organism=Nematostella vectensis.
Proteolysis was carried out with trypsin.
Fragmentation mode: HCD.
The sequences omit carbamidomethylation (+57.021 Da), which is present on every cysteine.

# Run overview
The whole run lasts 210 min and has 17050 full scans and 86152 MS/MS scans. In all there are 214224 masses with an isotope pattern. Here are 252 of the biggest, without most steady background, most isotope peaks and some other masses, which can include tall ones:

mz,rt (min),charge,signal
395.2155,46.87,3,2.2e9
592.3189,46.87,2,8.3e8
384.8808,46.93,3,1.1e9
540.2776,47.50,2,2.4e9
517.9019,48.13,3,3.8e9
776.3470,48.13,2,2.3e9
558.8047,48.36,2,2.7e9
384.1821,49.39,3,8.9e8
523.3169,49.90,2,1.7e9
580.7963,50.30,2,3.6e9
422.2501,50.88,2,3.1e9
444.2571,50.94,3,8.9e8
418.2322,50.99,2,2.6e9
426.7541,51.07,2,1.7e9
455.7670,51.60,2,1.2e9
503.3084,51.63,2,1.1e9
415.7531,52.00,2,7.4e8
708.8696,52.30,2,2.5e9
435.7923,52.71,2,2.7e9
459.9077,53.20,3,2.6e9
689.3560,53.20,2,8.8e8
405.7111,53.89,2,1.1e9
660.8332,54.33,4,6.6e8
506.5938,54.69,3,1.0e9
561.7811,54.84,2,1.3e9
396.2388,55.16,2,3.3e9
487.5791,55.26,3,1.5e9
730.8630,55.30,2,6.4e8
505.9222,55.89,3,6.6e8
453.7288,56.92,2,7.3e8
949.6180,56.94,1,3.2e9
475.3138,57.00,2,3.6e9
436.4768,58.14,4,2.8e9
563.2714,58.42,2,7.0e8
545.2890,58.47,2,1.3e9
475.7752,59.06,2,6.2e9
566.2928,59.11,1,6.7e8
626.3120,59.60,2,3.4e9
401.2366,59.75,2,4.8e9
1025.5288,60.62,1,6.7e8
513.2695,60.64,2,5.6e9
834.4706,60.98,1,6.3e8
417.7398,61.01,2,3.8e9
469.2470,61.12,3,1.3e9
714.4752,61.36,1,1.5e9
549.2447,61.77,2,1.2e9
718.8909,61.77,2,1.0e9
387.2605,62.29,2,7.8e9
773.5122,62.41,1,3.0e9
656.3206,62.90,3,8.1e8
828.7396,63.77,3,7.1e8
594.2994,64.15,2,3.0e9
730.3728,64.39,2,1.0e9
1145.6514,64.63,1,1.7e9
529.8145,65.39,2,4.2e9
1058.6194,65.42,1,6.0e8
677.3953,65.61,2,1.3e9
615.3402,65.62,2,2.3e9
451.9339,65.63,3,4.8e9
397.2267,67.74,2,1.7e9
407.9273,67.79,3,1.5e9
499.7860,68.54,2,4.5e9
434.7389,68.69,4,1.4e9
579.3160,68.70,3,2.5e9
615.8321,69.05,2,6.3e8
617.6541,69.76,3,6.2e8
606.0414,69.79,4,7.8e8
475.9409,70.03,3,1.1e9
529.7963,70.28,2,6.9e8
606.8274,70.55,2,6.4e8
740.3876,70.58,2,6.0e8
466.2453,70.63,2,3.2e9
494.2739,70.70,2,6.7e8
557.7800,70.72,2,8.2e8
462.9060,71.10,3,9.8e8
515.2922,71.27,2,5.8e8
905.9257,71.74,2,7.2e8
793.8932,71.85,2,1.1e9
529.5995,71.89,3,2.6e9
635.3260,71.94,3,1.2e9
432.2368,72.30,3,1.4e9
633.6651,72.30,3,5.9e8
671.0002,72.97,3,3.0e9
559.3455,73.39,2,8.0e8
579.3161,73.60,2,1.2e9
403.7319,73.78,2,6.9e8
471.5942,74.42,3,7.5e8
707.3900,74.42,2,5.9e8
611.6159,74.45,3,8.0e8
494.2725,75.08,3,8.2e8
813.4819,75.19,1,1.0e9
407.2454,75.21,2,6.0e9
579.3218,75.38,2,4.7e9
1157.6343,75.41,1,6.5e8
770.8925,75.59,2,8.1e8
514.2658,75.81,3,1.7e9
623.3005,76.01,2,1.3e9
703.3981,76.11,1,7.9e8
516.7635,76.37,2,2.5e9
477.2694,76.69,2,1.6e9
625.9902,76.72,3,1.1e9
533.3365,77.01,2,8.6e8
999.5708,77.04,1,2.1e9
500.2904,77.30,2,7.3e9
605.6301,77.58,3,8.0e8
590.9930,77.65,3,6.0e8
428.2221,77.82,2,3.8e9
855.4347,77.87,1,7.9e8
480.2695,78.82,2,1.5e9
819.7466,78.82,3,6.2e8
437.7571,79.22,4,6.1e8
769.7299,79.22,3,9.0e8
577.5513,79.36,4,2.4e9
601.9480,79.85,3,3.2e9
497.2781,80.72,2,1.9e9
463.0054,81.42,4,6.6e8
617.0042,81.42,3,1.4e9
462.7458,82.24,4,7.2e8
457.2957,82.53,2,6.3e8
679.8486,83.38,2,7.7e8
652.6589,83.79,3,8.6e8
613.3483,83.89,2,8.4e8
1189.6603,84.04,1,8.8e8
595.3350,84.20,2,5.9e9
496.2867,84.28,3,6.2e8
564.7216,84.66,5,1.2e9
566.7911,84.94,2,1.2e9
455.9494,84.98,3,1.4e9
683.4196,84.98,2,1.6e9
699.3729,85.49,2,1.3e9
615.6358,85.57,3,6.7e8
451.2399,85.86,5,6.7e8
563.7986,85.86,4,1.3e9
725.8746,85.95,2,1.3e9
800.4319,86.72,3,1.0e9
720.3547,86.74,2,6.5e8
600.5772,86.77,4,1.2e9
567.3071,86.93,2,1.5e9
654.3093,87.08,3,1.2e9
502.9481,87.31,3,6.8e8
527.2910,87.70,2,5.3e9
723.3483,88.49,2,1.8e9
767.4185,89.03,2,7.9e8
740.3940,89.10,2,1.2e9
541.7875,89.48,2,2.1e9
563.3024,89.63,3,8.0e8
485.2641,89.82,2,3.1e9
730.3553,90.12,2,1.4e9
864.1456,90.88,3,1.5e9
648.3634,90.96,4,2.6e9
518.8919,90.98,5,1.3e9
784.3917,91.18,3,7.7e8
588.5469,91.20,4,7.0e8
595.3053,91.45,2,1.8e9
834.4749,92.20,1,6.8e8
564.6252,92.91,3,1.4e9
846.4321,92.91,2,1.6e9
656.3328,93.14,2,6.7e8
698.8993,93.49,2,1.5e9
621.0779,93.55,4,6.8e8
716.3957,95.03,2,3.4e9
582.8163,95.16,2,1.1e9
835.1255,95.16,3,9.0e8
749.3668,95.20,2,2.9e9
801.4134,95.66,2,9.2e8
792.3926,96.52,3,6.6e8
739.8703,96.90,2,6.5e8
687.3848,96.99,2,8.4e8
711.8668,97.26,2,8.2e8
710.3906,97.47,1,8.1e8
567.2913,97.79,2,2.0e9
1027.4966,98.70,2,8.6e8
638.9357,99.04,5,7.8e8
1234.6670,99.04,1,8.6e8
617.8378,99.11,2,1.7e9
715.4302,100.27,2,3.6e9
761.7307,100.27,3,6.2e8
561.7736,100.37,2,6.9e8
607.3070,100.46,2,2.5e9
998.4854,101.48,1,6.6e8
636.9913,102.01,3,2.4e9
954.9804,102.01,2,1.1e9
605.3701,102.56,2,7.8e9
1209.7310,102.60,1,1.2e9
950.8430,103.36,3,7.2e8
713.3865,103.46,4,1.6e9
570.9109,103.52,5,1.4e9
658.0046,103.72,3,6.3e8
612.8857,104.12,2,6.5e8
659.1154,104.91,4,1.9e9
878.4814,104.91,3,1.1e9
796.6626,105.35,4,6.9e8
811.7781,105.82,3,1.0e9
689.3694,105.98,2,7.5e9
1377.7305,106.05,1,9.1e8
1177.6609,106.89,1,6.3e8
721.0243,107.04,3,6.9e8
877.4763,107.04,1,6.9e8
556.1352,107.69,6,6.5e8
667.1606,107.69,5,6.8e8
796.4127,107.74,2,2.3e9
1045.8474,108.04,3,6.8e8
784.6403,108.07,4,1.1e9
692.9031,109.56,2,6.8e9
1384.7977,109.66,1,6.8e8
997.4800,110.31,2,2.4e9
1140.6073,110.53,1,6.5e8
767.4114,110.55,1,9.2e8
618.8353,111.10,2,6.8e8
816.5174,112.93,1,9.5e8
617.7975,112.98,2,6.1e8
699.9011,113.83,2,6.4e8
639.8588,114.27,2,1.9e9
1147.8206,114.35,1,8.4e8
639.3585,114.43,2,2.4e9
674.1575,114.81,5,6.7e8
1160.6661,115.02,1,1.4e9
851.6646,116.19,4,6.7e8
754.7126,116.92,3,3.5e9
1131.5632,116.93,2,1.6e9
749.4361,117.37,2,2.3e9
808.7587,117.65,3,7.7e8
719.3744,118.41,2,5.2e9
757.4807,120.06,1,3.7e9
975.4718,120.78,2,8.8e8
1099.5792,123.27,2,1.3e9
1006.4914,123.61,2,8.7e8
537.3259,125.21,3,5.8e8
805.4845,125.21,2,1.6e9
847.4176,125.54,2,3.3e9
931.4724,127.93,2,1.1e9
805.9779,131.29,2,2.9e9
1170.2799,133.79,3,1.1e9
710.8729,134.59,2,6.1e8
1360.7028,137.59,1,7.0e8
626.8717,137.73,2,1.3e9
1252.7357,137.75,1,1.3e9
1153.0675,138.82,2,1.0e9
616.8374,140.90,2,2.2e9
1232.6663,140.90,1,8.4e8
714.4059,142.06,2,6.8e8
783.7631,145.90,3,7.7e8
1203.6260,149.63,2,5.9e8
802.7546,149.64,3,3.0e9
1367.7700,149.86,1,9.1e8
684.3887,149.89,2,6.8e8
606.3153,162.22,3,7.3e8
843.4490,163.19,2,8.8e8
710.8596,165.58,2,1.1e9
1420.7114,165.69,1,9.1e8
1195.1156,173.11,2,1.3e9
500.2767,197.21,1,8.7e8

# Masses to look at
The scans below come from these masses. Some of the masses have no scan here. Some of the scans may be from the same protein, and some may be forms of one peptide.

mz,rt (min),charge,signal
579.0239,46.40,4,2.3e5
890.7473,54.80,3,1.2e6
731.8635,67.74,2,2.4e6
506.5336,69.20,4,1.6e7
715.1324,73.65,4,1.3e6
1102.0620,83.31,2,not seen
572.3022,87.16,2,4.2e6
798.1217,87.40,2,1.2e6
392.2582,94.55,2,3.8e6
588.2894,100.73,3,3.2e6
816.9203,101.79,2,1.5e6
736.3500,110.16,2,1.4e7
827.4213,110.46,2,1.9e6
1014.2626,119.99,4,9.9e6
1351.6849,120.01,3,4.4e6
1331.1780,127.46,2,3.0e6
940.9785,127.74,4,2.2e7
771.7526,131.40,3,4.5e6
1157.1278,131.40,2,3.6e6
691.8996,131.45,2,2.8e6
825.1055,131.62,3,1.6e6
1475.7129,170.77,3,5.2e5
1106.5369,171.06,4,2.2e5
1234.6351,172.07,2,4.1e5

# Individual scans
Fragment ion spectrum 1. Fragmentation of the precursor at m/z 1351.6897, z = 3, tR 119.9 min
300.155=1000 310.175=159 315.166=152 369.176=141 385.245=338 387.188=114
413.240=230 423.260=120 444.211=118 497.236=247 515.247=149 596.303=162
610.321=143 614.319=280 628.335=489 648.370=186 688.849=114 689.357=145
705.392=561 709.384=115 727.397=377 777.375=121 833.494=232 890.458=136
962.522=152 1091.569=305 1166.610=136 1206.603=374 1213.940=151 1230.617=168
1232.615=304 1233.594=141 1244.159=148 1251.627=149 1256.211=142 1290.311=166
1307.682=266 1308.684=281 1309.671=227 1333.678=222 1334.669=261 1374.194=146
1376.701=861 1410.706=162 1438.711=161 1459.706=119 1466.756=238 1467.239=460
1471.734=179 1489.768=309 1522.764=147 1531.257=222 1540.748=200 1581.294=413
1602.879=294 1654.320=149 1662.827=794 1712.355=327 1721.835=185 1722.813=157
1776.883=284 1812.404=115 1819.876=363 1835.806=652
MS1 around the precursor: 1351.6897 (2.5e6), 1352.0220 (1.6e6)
Marked peaks: 300.155 b3 | 310.175 y2 | 315.166 internal SQV | 369.176 internal EEK-H2O | 385.245 a4 | 387.188 internal EEK | 413.240 b4 | 423.260 y3 | 444.211 internal DISQ | 610.321 b6-H2O | 628.335 b6 | 648.370 y5 | 688.849 y12++ | 689.357 y12++ 13C | 705.392 y6 | 709.384 b7-H2O | 727.397 b7 | 833.494 y7 | 890.458 b8 | 962.522 y8 | 1091.569 y9 | 1206.603 y10 | 1233.594 b11 | 1244.159 y22++ | 1309.671 y23++ | 1374.194 y24++ | 1376.701 y12 | 1466.756 y26++ | 1471.734 b27-H2O++ | 1489.768 y13 | 1581.294 y28++ | 1602.879 y14 | 1654.320 y29-NH3++ | 1662.827 y29++ | 1712.355 y30++ | 1819.876 y32++
Best candidate: IADISQVYTQNAEMRPLGCGMILIGIDEEKGPQLYK isolated at M+2 (prob. 0.99)
Protein: Proteasome subunit alpha type (NEMVEDRAFT_v1g238636, A7RIX7)

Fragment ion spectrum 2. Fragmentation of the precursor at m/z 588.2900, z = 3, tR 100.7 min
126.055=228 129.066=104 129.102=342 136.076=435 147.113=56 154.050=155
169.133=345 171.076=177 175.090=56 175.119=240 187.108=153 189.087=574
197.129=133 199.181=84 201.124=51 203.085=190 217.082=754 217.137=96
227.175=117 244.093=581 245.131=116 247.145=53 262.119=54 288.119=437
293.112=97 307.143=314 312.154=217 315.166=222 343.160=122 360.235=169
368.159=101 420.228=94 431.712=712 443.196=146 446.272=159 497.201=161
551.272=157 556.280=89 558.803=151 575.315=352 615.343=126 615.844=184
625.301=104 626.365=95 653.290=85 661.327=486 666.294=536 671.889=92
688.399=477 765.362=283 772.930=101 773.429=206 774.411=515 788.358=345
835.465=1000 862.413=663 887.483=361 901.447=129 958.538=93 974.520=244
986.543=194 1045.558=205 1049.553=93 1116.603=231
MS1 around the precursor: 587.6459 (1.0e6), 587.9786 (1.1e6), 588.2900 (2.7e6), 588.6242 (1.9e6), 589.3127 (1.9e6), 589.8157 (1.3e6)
Marked peaks: 129.102 y1-H2O | 136.076 Y immonium | 147.113 y1 | 307.143 y2 | 312.154 internal PVD | 368.159 internal FGY | 420.228 y3 | 431.712 y7++ | 443.196 internal PVDM | 497.201 internal FGYE | 551.272 y4 | 556.280 internal PVDML | 625.301 y10-H2O++ | 666.294 y5 | 765.362 y6 | 788.358 b6 | 862.413 y7 | 901.447 b7
Best candidate: YKFGYEIPVDMLCK (prob. 0.99)
Protein: Proteasome subunit alpha type (NEMVEDRAFT_v1g238636, A7RIX7)
Probable co-eluting peptide: SEAMLLAASIIGEDGKR/3 at m/z 587.65, with 175.119 y1 | 217.082 b2 | 288.119 b3 | 360.235 y3 | 661.327 y6 | 774.411 y7 | 974.520 y9 | 1045.558 y10 | 1116.603 y11

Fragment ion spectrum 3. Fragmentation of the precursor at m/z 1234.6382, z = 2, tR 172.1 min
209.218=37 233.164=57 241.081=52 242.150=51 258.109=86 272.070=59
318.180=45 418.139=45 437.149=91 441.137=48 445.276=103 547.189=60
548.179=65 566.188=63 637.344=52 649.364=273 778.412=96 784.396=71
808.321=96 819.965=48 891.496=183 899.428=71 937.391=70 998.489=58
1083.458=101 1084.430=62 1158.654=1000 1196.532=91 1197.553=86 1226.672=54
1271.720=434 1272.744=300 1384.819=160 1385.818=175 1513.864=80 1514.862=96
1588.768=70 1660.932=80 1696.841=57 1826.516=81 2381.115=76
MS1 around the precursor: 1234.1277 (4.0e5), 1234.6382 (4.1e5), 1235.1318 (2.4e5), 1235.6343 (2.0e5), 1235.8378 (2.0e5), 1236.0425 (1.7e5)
Marked peaks: 233.164 a2 | 242.150 internal LQ | 258.109 internal QE | 318.180 internal GFL | 418.139 internal QEC | 437.149 internal CEF | 445.276 y4 | 566.188 internal ECEF | 649.364 y6 | 778.412 y7 | 891.496 y8 | 1083.458 b8 | 1158.654 y11 | 1196.532 b9 | 1384.819 y13 | 1385.818 y13 13C | 1513.864 y14 | 1514.862 y14 13C | 1660.932 y15
Best candidate: FLQECEFEIIPAVLEGFLQGK isolated at M+1 (prob. 0.90)
Protein: Tim44-like domain-containing protein (NEMVEDRAFT_v1g41423, A7SUW6)

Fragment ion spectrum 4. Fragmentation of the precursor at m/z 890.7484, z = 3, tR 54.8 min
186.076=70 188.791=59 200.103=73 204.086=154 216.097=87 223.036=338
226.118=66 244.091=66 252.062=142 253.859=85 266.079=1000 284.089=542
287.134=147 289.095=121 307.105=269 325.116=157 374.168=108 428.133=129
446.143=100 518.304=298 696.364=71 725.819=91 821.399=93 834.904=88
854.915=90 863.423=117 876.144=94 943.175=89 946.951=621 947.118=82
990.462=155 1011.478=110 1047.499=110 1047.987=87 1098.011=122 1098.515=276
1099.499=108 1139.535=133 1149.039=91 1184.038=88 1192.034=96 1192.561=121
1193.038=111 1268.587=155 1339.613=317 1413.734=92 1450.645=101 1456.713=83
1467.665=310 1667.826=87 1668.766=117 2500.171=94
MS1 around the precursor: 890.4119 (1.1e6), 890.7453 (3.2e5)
Marked peaks: 287.134 b3 | 374.168 b4 | 518.304 y4 | 725.819 y12-NH3++ | 863.423 y7 | 946.951 y16++ | 990.462 y17++ | 1047.499 y18++ | 1098.011 y19++ | 1098.515 y19++ 13C | 1139.535 y9 | 1184.038 b22++ | 1192.034 y21++ | 1268.587 y10 | 1339.613 y11 | 1450.645 y12-NH3 | 1467.665 y12
Best candidate: SAQSTTNSPQTVQAEEFTEDKSQR isolated at M+1 (prob. 0.90); or SAQSTTN[+0.9840]SPQTVQAEEFTEDKSQR (prob. 0.10)
The 1 Da shift has two readings: isotope or deamidation.
Protein: Retinol dehydrogenase 8 (NEMVEDRAFT_v1g165005, A7S0P8)

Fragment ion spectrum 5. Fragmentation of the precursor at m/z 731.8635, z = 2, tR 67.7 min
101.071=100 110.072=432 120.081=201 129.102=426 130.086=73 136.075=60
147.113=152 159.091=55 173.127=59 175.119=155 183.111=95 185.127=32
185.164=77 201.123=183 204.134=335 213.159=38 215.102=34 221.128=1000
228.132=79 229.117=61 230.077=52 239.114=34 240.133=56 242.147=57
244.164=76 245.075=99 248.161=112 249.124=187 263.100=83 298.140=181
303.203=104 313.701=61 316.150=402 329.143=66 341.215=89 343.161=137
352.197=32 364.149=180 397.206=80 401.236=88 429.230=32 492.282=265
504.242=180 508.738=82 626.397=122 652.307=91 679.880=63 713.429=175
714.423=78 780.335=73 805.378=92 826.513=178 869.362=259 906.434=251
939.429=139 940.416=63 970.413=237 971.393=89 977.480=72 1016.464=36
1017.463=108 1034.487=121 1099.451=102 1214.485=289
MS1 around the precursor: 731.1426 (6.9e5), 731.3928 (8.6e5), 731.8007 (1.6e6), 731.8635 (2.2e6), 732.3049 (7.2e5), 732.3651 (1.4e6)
Marked peaks: 101.071 Q immonium | 129.102 y1-H2O | 130.086 y1-NH3 | 147.113 y1 | 173.127 a2 | 183.111 b2-H2O | 201.123 b2 | 204.134 y2 | 298.140 b3-H2O | 303.203 y3 | 316.150 b3 | 343.161 internal NDL | 401.236 a4 | 429.230 b4 | 906.434 y8 | 1017.463 y9-NH3 | 1034.487 y9
Best candidate: LSDLQTCNDLVGK (prob. 0.99)
Protein: Oxysterol-binding protein (NEMVEDRAFT_v1g163524, A7RWH9)
Probable co-eluting peptide: TFDETGCCPFTK/2 at m/z 731.80, with 248.161 y2 | 249.124 b2 | 364.149 b3 | 492.282 y4 | 652.307 y5 | 869.362 y7 | 970.413 y8 | 1099.451 y9 | 1214.485 y10

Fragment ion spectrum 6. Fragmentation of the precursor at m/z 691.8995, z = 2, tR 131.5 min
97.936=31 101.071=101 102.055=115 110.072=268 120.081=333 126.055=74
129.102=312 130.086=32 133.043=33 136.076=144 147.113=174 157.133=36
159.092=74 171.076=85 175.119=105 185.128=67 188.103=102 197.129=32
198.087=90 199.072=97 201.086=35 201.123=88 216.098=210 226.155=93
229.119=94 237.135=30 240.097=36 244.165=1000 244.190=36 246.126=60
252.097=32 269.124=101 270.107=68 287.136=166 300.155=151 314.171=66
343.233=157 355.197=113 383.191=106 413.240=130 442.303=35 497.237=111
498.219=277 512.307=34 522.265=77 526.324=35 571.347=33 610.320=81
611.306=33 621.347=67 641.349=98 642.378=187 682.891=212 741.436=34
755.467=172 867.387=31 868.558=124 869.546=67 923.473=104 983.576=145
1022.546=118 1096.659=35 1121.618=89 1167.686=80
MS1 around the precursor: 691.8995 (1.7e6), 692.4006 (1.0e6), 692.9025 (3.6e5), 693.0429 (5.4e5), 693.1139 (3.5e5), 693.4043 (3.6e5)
Marked peaks: 101.071 a1 | 102.055 E immonium | 129.102 y1-H2O | 130.086 y1-NH3 | 147.113 y1 | 157.133 internal AL-CO | 185.128 internal AL | 188.103 a2 | 197.129 internal VP | 198.087 b2-H2O | 199.072 b2-NH3 | 201.086 internal AE | 201.123 internal LD-CO | 216.098 b2 | 226.155 y2-H2O | 229.119 internal LD | 244.165 y2 | 269.124 b3-H2O | 270.107 b3-NH3 | 287.136 b3 | 300.155 internal ALD | 314.171 internal LAE | 343.233 y3 | 383.191 b4-NH3 | 413.240 internal ALDI | 442.303 y4 | 497.237 b5-H2O | 498.219 b5-NH3 | 571.347 y5 | 610.320 b6-H2O | 611.306 b6-NH3 | 642.378 y6 | 682.891 prec-H2O++ | 755.467 y7 | 868.558 y8 | 923.473 b9-H2O | 983.576 y9 | 1022.546 b10-H2O | 1096.659 y10 | 1121.618 b11-H2O | 1167.686 y11
Best candidate: QSALDILAEVVPK (prob. 0.99)
Protein: K Homology domain-containing protein (NEMVEDRAFT_v1g170326, A7SGC0)

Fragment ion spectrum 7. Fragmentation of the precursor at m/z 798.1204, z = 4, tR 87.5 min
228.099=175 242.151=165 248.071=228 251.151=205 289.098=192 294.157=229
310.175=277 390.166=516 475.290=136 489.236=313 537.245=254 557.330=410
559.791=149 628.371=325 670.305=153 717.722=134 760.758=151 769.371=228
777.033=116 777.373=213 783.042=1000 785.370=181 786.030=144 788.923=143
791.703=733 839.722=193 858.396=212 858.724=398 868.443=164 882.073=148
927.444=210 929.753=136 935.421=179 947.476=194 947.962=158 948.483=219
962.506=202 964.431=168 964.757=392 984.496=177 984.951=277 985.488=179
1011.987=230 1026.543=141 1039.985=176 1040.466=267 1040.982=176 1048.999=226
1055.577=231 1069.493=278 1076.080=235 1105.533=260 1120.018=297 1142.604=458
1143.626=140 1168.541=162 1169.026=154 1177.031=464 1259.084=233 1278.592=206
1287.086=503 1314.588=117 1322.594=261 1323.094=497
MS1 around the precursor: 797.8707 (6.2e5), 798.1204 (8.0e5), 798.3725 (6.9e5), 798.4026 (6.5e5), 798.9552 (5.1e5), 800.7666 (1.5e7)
Marked peaks: 289.098 internal CAG | 475.290 y4 | 557.330 y5-NH3 | 858.396 y21+++ | 858.724 y21+++ 13C | 882.073 y22+++ | 935.421 y23+++ | 947.476 y15++ | 964.431 y24+++ | 1011.987 y16++ | 1069.493 y17++ | 1120.018 y18++ | 1168.541 y19-NH3++ | 1177.031 y19++ | 1278.592 y21-NH3++ | 1287.086 y21++ | 1322.594 y22++ | 1323.094 y22++ 13C
Best candidate: ALLSCAGYNTDEYNTNREEHEFVNLTK isolated at M+1 (prob. 0.90)
Protein: Programmed cell death protein 10 dimerisation domain-containing protein (NEMVEDRAFT_v1g246324, A7SN69)

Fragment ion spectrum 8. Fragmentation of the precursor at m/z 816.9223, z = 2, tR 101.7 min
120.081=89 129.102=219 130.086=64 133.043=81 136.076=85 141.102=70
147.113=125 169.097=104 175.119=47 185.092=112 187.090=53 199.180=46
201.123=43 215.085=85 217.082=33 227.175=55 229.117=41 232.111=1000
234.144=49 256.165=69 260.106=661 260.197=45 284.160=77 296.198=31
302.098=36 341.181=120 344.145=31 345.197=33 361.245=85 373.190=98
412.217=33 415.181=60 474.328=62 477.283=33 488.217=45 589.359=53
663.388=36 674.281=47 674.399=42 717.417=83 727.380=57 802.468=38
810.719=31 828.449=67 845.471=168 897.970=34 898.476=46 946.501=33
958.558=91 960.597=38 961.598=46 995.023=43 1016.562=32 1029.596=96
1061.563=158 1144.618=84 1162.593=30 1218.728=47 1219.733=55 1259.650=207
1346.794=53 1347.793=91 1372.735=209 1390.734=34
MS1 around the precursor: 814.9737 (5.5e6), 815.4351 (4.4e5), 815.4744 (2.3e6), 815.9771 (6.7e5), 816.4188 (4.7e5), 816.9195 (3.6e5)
Marked peaks: 129.102 y1-H2O | 130.086 y1-NH3 | 133.043 a1 | 147.113 y1 | 201.123 internal ID-CO | 229.117 internal ID | 232.111 a2 | 260.106 b2 | 260.197 y2 | 302.098 internal DDA | 344.145 internal IDD | 345.197 a3 | 361.245 y3 | 373.190 b3 | 415.181 internal IDDA | 474.328 y4 | 488.217 b4 | 589.359 y5 | 674.281 b6 | 717.417 y6 | 828.449 y7-NH3 | 845.471 y7 | 958.558 y8 | 1029.596 y9 | 1144.618 y10 | 1259.650 y11 | 1372.735 y12
Best candidate: CVIDDAIQQDLTIK isolated at M+1 (prob. 0.99)
Protein: Eukaryotic translation initiation factor 3 subunit K (v1g170558, A7SGZ5)

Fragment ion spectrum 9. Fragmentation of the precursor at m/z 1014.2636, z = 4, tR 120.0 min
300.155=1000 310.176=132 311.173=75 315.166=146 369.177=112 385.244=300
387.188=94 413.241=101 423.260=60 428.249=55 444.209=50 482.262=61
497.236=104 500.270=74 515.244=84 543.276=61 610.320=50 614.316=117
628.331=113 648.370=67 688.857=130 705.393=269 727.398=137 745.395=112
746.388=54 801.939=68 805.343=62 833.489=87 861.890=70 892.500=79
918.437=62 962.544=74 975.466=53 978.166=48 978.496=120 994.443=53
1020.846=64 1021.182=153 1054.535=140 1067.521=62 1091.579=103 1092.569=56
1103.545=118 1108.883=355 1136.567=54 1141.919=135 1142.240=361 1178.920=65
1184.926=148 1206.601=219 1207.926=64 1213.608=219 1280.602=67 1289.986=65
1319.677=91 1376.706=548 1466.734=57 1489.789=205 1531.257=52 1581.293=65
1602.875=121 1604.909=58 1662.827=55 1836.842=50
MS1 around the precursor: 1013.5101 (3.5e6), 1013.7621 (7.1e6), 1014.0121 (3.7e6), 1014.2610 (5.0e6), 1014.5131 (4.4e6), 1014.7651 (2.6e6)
Marked peaks: 300.155 b3 | 310.176 y2 | 315.166 internal SQV | 369.177 internal EEK-H2O | 385.244 a4 | 387.188 internal EEK | 413.241 b4 | 423.260 y3 | 428.249 internal ISQV | 444.209 internal DISQ | 482.262 b5-H2O | 500.270 b5 | 610.320 b6-H2O | 628.331 b6 | 648.370 y5 | 688.857 y12++ | 705.393 y6 | 727.398 b7 | 745.395 y13++ | 801.939 y14++ | 833.489 y7 | 978.166 y26+++ | 978.496 y26+++ 13C | 1020.846 y27+++ | 1021.182 y27+++ 13C | 1054.535 y28+++ | 1091.579 y9 | 1108.883 y29+++ | 1141.919 y30+++ | 1206.601 y10 | 1213.608 y32+++ | 1319.677 y11 | 1376.706 y12 | 1466.734 y26++ | 1489.789 y13 | 1581.293 y28++ | 1602.875 y14 | 1662.827 y29++
Best candidate: IADISQVYTQNAEMRPLGCGMILIGIDEEKGPQLYK isolated at M+3 (prob. 0.95)
Protein: Proteasome subunit alpha type (NEMVEDRAFT_v1g238636, A7RIX7)

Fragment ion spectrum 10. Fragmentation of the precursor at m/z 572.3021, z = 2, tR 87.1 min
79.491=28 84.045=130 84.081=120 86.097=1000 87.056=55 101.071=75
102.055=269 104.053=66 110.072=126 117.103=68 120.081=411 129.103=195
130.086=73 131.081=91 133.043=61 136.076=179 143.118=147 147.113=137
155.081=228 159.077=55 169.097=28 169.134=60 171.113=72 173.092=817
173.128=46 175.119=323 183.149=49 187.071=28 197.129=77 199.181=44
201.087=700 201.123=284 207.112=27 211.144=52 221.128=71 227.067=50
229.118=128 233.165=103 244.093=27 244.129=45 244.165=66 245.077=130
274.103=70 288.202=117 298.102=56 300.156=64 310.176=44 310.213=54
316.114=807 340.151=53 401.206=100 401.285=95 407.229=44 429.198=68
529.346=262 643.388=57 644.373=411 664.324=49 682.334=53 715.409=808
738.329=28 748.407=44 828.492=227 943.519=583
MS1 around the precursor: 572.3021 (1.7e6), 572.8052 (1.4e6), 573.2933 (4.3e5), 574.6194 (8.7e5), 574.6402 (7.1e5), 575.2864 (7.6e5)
Marked peaks: 84.045 E-H2O immonium | 86.097 L/I immonium | 101.071 Q immonium | 102.055 E immonium | 159.077 internal AD-CO | 173.092 a2 | 175.119 y1 | 187.071 internal AD | 201.087 b2 | 201.123 internal DL-CO | 227.067 internal ED-H2O | 229.118 internal DL | 244.093 internal DQ | 245.077 internal ED | 288.202 y2 | 298.102 b3-H2O | 300.156 internal DLA | 316.114 b3 | 401.206 a4 | 401.285 y3 | 429.198 b4 | 529.346 y4 | 644.373 y5 | 715.409 y6 | 828.492 y7 | 943.519 y8
Best candidate: AEDLADQILR (prob. 0.99)
Protein: Surfeit locus protein 4 homolog (NEMVEDRAFT_v1g241141, A7RWB5)

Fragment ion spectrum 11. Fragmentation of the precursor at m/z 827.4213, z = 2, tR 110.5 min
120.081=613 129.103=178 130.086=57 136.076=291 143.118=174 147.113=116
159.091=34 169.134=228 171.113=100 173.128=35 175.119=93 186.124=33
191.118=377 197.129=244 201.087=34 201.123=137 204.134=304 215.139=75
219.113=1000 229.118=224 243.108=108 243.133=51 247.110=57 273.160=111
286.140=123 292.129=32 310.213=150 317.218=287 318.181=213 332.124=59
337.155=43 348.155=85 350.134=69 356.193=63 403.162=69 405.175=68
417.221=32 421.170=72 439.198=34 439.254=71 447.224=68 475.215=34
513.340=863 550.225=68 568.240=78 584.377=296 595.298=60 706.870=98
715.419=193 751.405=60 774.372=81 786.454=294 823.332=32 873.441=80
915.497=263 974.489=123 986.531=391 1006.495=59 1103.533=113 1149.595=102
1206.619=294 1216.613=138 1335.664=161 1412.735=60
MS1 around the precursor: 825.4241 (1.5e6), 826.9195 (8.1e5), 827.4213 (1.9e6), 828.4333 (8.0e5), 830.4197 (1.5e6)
Marked peaks: 120.081 F immonium | 129.103 y1-H2O | 130.086 y1-NH3 | 136.076 Y immonium | 143.118 internal AV-CO | 147.113 y1 | 169.134 internal PV-CO | 171.113 internal AV | 186.124 y2-H2O | 191.118 a2 | 197.129 internal PV | 201.087 internal AE | 201.123 internal VE-CO | 204.134 y2 | 219.113 b2 | 229.118 internal VE | 286.140 internal VEG | 292.129 internal GYA | 310.213 internal PVL | 317.218 y3 | 318.181 b3 | 332.124 internal EAM | 350.134 internal EGY | 403.162 internal AEAM | 421.170 internal EGYA | 447.224 b4 | 513.340 y5 | 584.377 y6 | 595.298 y12-NH3++ | 715.419 y7 | 786.454 y8 | 915.497 y9 | 986.531 y10 | 1149.595 y11 | 1206.619 y12 | 1335.664 y13
Best candidate: FAVEGYAEAMAPVLGK isolated at M+1 (prob. 0.99)
Protein: Retinol dehydrogenase 8 (NEMVEDRAFT_v1g165005, A7S0P8)

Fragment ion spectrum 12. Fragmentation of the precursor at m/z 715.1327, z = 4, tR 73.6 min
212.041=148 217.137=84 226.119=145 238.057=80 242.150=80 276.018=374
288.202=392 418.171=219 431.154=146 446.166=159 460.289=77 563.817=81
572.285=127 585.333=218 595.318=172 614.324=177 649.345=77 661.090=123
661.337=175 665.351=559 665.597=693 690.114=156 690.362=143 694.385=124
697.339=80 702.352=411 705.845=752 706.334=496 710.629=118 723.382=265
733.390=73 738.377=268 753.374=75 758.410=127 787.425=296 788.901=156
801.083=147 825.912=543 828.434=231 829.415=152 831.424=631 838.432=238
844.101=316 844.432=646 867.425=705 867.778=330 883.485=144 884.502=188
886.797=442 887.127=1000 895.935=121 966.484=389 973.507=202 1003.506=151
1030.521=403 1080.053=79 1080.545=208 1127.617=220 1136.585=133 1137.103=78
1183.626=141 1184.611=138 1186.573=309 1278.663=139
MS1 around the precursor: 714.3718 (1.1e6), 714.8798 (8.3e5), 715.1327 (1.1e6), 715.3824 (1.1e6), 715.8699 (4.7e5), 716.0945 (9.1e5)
Marked peaks: 288.202 y2 | 585.333 b5 | 665.351 y22++++ | 665.597 y22++++ 13C | 690.114 y23++++ | 690.362 y23++++ 13C | 710.629 prec-NH3++++ | 723.382 y12++ | 787.425 y13++ | 801.083 y20+++ | 844.101 y21+++ | 844.432 y21+++ 13C | 883.485 b15-NH3++ | 886.797 y22+++ | 887.127 y22+++ 13C | 1030.521 y17++ | 1080.053 y18++ | 1136.585 b19++
Best candidate: VVKEELVDEELKQSRPYQTPAELR isolated at M+1 (prob. 0.90)
Protein: Tim44-like domain-containing protein (NEMVEDRAFT_v1g41423, A7SUW6)

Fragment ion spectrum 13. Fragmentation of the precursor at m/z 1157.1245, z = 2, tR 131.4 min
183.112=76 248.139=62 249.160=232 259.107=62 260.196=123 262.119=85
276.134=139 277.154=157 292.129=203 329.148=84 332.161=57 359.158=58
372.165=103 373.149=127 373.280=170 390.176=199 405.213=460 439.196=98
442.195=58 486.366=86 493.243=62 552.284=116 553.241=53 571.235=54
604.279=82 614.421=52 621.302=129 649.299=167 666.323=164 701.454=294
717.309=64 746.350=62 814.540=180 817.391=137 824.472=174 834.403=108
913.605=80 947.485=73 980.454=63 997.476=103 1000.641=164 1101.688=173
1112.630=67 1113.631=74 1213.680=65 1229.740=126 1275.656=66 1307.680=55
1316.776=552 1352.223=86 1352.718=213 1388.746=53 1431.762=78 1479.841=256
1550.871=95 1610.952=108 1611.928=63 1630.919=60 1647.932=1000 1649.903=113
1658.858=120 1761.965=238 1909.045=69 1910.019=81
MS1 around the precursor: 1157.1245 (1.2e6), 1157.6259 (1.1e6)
Marked peaks: 248.139 internal QF-CO | 249.160 a2 | 260.196 y2 | 262.119 internal FN | 276.134 internal QF | 277.154 b2 | 292.129 internal YQ | 332.161 internal PAY | 373.280 y3 | 390.176 internal QFN | 405.213 b3 | 439.196 internal YQF | 486.366 y4 | 552.284 b4 | 553.241 internal YQFN | 614.421 y5 | 649.299 b5-NH3 | 666.323 b5 | 701.454 y6 | 746.350 b6-NH3 | 814.540 y7 | 817.391 b7-NH3 | 824.472 y15++ | 913.605 y8 | 980.454 b8-NH3 | 997.476 b8 | 1000.641 y9 | 1101.688 y10 | 1229.740 y11 | 1316.776 y12 | 1479.841 y13 | 1550.871 y14 | 1630.919 y15-NH3 | 1647.932 y15 | 1761.965 y16 | 1909.045 y17
Best candidate: LYQFNPAYSQTSVISQILLK (prob. 0.99)
Protein: Eukaryotic translation initiation factor 3 subunit K (v1g170558, A7SGZ5)

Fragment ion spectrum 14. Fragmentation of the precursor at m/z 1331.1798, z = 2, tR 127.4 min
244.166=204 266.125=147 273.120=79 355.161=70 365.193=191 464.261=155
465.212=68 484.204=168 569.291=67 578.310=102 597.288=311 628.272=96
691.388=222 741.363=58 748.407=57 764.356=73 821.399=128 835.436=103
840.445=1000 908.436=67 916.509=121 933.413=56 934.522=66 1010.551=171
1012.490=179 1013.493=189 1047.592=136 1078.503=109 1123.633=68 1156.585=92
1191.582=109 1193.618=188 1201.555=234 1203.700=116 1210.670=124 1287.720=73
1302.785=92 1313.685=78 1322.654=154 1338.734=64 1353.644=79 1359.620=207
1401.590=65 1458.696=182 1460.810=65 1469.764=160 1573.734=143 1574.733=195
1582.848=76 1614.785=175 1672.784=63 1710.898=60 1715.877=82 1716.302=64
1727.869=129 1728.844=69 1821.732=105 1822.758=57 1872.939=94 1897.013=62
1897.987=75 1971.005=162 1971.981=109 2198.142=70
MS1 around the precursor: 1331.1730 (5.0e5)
Marked peaks: 266.125 b3 | 365.193 b4 | 464.261 b5 | 465.212 y4 | 578.310 b6 | 628.272 y5 | 691.388 b7 | 741.363 y6 | 748.407 b8 | 835.436 b9 | 916.509 b10-H2O | 934.522 b10 | 1047.592 b11 | 1201.555 y10 | 1203.700 b13 | 1322.654 prec-NH3++ | 1359.620 y12 | 1458.696 y13 | 1460.810 b16 | 1614.785 y15 | 1727.869 y16 | 1971.005 y19 | 2198.142 y21
Best candidate: AGHVVNIGSVLGVVGTPFSEIYCASK (prob. 0.90)
Protein: Retinol dehydrogenase 8 (NEMVEDRAFT_v1g165005, A7S0P8)

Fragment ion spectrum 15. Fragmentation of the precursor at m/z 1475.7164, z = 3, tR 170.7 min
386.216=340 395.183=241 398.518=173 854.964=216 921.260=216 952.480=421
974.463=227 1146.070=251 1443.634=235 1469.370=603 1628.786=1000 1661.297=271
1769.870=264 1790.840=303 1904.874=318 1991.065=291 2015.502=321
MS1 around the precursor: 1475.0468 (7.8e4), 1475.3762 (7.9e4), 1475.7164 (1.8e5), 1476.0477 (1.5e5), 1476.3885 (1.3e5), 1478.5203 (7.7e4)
Marked peaks: 386.216 y3 | 395.183 b3 | 952.480 y17++ | 974.463 y9 | 1469.370 prec-NH3+++ | 1628.786 y15
Best candidate: HAWTFNETVETAISCLSSVLSADFKPSELEVGVVSMDNPR isolated at M+2 (prob. 0.55)
Protein: Proteasome subunit alpha type (NEMVEDRAFT_v1g238636, A7RIX7), if the peptide is right

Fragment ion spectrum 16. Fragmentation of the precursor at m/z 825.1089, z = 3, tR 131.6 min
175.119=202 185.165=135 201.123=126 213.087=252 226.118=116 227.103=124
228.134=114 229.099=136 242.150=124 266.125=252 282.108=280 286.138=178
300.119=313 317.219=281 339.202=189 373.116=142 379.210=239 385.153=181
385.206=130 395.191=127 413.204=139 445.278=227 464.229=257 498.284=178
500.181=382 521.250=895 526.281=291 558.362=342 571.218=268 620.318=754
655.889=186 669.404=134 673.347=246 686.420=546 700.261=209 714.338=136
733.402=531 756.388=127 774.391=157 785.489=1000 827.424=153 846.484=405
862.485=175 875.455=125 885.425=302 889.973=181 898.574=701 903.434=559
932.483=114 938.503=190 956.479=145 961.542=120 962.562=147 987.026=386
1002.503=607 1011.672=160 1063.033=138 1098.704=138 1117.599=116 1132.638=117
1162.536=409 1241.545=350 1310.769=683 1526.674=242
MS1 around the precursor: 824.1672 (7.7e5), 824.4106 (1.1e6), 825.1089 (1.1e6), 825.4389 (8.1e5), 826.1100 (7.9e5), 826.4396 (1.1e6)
Marked peaks: none
Best candidate: none found

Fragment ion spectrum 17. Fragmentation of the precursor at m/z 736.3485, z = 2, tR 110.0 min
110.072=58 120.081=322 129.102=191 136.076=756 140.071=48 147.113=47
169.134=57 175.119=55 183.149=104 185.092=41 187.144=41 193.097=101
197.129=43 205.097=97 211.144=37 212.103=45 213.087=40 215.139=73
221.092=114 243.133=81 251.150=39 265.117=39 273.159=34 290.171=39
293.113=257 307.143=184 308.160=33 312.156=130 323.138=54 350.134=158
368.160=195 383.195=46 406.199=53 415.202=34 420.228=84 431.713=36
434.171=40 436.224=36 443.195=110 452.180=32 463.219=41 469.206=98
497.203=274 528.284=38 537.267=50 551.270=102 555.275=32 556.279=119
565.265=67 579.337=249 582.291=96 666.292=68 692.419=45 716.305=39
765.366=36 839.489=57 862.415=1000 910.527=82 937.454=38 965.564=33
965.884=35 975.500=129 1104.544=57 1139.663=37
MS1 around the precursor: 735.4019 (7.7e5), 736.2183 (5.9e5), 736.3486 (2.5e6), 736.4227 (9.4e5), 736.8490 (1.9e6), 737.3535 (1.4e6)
Against scan 2, the neutral mass is about 291.17 Da lighter. The peaks in common include scan 2's y1, y2, y3, y4, y5, y6, y7 and y7++. Shifted by that mass: scan 2's b6 to 497.203 (b4 here).
Marked peaks: 120.081 F immonium | 129.102 y1-H2O | 136.076 Y immonium | 147.113 y1 | 169.134 internal PV-CO | 183.149 internal IP-CO | 193.097 internal GY-CO | 197.129 internal PV | 205.097 b2 | 211.144 internal IP | 215.139 internal EI-CO | 221.092 internal GY | 243.133 internal EI | 265.117 internal YE-CO | 293.113 internal YE | 307.143 y2 | 312.156 internal PVD | 350.134 internal GYE | 368.160 b3 | 406.199 internal YEI | 420.228 y3 | 431.713 y7++ | 443.195 internal PVDM | 463.219 internal GYEI | 469.206 a4 | 497.203 b4 | 551.270 y4 | 556.279 internal PVDML | 666.292 y5 | 765.366 y6 | 862.415 y7 | 975.500 y8 | 1104.544 y9
Best candidate: FGYEIPVDMLCK (prob. 0.99)
Protein: Proteasome subunit alpha type (NEMVEDRAFT_v1g238636, A7RIX7)

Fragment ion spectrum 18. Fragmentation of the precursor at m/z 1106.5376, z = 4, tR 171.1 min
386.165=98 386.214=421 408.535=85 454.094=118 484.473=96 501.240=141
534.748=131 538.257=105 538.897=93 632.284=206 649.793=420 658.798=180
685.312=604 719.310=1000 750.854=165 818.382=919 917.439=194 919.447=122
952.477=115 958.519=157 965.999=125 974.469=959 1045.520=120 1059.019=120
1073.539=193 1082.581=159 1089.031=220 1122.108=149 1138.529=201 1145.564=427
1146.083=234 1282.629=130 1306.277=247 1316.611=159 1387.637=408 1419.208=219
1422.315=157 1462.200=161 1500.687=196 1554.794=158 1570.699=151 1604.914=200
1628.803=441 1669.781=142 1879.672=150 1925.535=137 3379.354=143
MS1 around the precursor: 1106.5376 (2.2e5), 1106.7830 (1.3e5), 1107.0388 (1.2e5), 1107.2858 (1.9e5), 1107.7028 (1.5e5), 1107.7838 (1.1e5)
Marked peaks: 386.214 y3 | 501.240 y4 | 534.748 b9-H2O++ | 632.284 y5 | 649.793 b11-H2O++ | 658.798 b11++ | 685.312 b12-H2O++ | 719.310 y6 | 750.854 b13++ | 818.382 y7 | 917.439 y8 | 952.477 y17++ | 974.469 y9 | 1045.520 y19++ | 1073.539 y10 | 1089.031 y20++ | 1145.564 y21++ | 1316.611 b11 | 1387.637 b12 | 1462.200 y27++ | 1500.687 b13 | 1570.699 b14-NH3 | 1628.803 y15
Best candidate: HAWTFNETVETAISCLSSVLSADFKPSELEVGVVSMDNPR (prob. 0.90)
Protein: Proteasome subunit alpha type (NEMVEDRAFT_v1g238636, A7RIX7)

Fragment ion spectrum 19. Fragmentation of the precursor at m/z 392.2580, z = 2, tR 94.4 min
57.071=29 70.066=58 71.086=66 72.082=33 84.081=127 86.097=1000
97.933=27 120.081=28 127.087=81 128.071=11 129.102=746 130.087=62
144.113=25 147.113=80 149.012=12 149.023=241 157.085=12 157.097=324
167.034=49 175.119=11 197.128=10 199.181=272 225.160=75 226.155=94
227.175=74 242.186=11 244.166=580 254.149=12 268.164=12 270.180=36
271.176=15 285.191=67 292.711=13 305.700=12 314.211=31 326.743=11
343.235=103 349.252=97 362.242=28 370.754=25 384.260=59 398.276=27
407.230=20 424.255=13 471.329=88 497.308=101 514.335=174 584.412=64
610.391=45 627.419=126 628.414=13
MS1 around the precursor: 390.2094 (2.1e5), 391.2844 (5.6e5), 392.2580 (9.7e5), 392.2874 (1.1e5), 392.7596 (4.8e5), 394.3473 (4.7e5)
Marked peaks: 70.066 P immonium | 84.081 K-NH3 immonium | 86.097 L/I immonium | 129.102 y1-H2O | 130.087 y1-NH3 | 147.113 y1 | 225.160 b2-NH3 | 226.155 y2-H2O | 242.186 b2 | 244.166 y2
Best candidate: KIIGQPK (prob. 0.65)
Protein: G-protein coupled receptors family 1 profile domain-containing protein (NEMVEDRAFT_v1g246083, A7SLS6), if the peptide is right

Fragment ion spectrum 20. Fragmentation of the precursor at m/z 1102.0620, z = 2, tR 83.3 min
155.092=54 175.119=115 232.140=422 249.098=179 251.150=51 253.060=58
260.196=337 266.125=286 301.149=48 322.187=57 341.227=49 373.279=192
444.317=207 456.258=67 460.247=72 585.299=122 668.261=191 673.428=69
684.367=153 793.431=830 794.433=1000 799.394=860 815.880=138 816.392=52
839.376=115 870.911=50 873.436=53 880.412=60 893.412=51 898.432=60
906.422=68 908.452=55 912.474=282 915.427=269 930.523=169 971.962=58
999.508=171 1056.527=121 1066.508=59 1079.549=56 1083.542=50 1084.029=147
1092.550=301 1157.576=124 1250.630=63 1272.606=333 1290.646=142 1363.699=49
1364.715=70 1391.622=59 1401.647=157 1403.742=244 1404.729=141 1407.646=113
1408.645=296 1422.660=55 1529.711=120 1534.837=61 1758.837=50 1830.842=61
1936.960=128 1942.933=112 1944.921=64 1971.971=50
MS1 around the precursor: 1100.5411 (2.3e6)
Marked peaks: 260.196 y2 | 301.149 internal TQA | 341.227 b3 | 373.279 y3 | 444.317 y4 | 456.258 b4 | 585.299 b5 | 673.428 y6 | 684.367 b6 | 799.394 b7 | 815.880 b15++ | 870.911 b16-H2O++ | 906.422 b17-H2O++ | 912.474 b8 | 915.427 b17++ | 930.523 y8 | 971.962 b18++ | 999.508 b9 | 1056.527 b10 | 1092.550 prec-H2O++ | 1157.576 b11 | 1272.606 b12 | 1290.646 y12 | 1401.647 b13 | 1403.742 y13 | 1529.711 b14 | 1942.933 b18
Best candidate: AIRDEVDISGTDEQTQALLK isolated at M+1 (prob. 0.99)
Protein: Retinol dehydrogenase 8 (NEMVEDRAFT_v1g165005, A7S0P8)

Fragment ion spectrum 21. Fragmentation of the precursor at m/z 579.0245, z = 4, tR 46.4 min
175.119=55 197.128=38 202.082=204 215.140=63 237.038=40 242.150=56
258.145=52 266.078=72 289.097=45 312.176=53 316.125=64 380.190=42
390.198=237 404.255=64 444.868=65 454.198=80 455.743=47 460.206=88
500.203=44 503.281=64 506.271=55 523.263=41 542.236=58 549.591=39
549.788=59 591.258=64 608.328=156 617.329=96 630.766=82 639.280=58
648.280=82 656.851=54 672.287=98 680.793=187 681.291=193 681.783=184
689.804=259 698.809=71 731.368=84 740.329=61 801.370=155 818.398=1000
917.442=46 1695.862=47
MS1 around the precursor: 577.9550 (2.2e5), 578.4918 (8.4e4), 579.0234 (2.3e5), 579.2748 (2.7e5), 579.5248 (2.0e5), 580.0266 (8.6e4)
Marked peaks: 202.082 internal NS | 215.140 a2 | 258.145 y2-H2O | 316.125 internal NSN | 380.190 b3 | 390.198 y3 | 503.281 y4 | 591.258 b10++ | 617.329 y5 | 639.280 b11-H2O++ | 648.280 b11++ | 689.804 b12-H2O++ | 698.809 b12++ | 731.368 y6 | 801.370 y7-NH3 | 818.398 y7
Best candidate: ELHDNNKENSNTVSNNINEK (prob. 0.90)
Protein: cyclin-dependent kinase (NEMVEDRAFT_v1g244885, A7SFE6)

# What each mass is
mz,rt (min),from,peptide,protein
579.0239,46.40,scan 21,ELHDNNKENSNTVSNNINEK,cyclin-dependent kinase (A7SFE6)
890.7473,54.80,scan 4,SAQSTTNSPQTVQAEEFTEDKSQR isolated at M+1,Retinol dehydrogenase 8 (A7S0P8)
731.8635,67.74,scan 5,LSDLQTCNDLVGK,Oxysterol-binding protein (A7RWH9)
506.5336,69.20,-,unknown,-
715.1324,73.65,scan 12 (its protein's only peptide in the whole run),VVKEELVDEELKQSRPYQTPAELR isolated at M+1,Tim44-like domain-containing protein (A7SUW6) (rests on one peptide)
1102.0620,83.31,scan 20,AIRDEVDISGTDEQTQALLK isolated at M+1,Retinol dehydrogenase 8 (A7S0P8)
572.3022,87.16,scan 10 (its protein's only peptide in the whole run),AEDLADQILR,Surfeit locus protein 4 homolog (A7RWB5) (rests on one peptide)
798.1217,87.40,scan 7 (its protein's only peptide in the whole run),ALLSCAGYNTDEYNTNREEHEFVNLTK isolated at M+1,Programmed cell death protein 10 dimerisation domain-containing protein (A7SN69) (rests on one peptide)
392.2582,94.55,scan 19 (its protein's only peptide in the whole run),KIIGQPK (uncertain),"G-protein coupled receptors family 1 profile domain-containing protein (A7SLS6), if the peptide is right (rests on one peptide)"
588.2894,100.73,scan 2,YKFGYEIPVDMLCK,Proteasome subunit alpha type (A7RIX7)
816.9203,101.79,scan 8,CVIDDAIQQDLTIK isolated at M+1,v1g170558
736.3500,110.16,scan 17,FGYEIPVDMLCK,Proteasome subunit alpha type (A7RIX7)
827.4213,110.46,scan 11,FAVEGYAEAMAPVLGK isolated at M+1,Retinol dehydrogenase 8 (A7S0P8)
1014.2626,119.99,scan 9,IADISQVYTQNAEMRPLGCGMILIGIDEEKGPQLYK isolated at M+3,Proteasome subunit alpha type (A7RIX7)
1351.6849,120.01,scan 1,IADISQVYTQNAEMRPLGCGMILIGIDEEKGPQLYK isolated at M+2,Proteasome subunit alpha type (A7RIX7)
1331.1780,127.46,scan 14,AGHVVNIGSVLGVVGTPFSEIYCASK,Retinol dehydrogenase 8 (A7S0P8)
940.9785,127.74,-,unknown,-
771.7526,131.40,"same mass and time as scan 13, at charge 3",LYQFNPAYSQTSVISQILLK,v1g170558
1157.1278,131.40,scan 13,LYQFNPAYSQTSVISQILLK,v1g170558
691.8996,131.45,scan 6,QSALDILAEVVPK,K Homology domain-containing protein (A7SGC0)
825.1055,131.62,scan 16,unknown,-
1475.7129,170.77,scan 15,HAWTFNETVETAISCLSSVLSADFKPSELEVGVVSMDNPR isolated at M+2 (uncertain),"Proteasome subunit alpha type (A7RIX7), if the peptide is right"
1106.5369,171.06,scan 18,HAWTFNETVETAISCLSSVLSADFKPSELEVGVVSMDNPR,Proteasome subunit alpha type (A7RIX7)
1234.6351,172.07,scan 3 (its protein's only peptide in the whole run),FLQECEFEIIPAVLEGFLQGK isolated at M+1,Tim44-like domain-containing protein (A7SUW6) (rests on one peptide)

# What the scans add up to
- Scans 1, 2, 9, 17 and 18: 4 peptides of Proteasome subunit alpha type (NEMVEDRAFT_v1g238636, A7RIX7). These scans cover residues 103-116, 118-153 and 187-226 of its 246 residues. Scan 15 may belong here too.
- Scans 3 and 12: 2 peptides of Tim44-like domain-containing protein (NEMVEDRAFT_v1g41423, A7SUW6). These scans cover residues 128-151 and 259-279 of its 289 residues.
- Scans 4, 11, 14 and 20: 4 peptides of Retinol dehydrogenase 8 (NEMVEDRAFT_v1g165005, A7S0P8). These scans cover residues 14-37, 168-209 and 232-251 of its 323 residues.
- Scans 8 and 13: 2 peptides of Eukaryotic translation initiation factor 3 subunit K (v1g170558, A7SGZ5). These scans cover residues 51-70 and 85-98 of its 216 residues.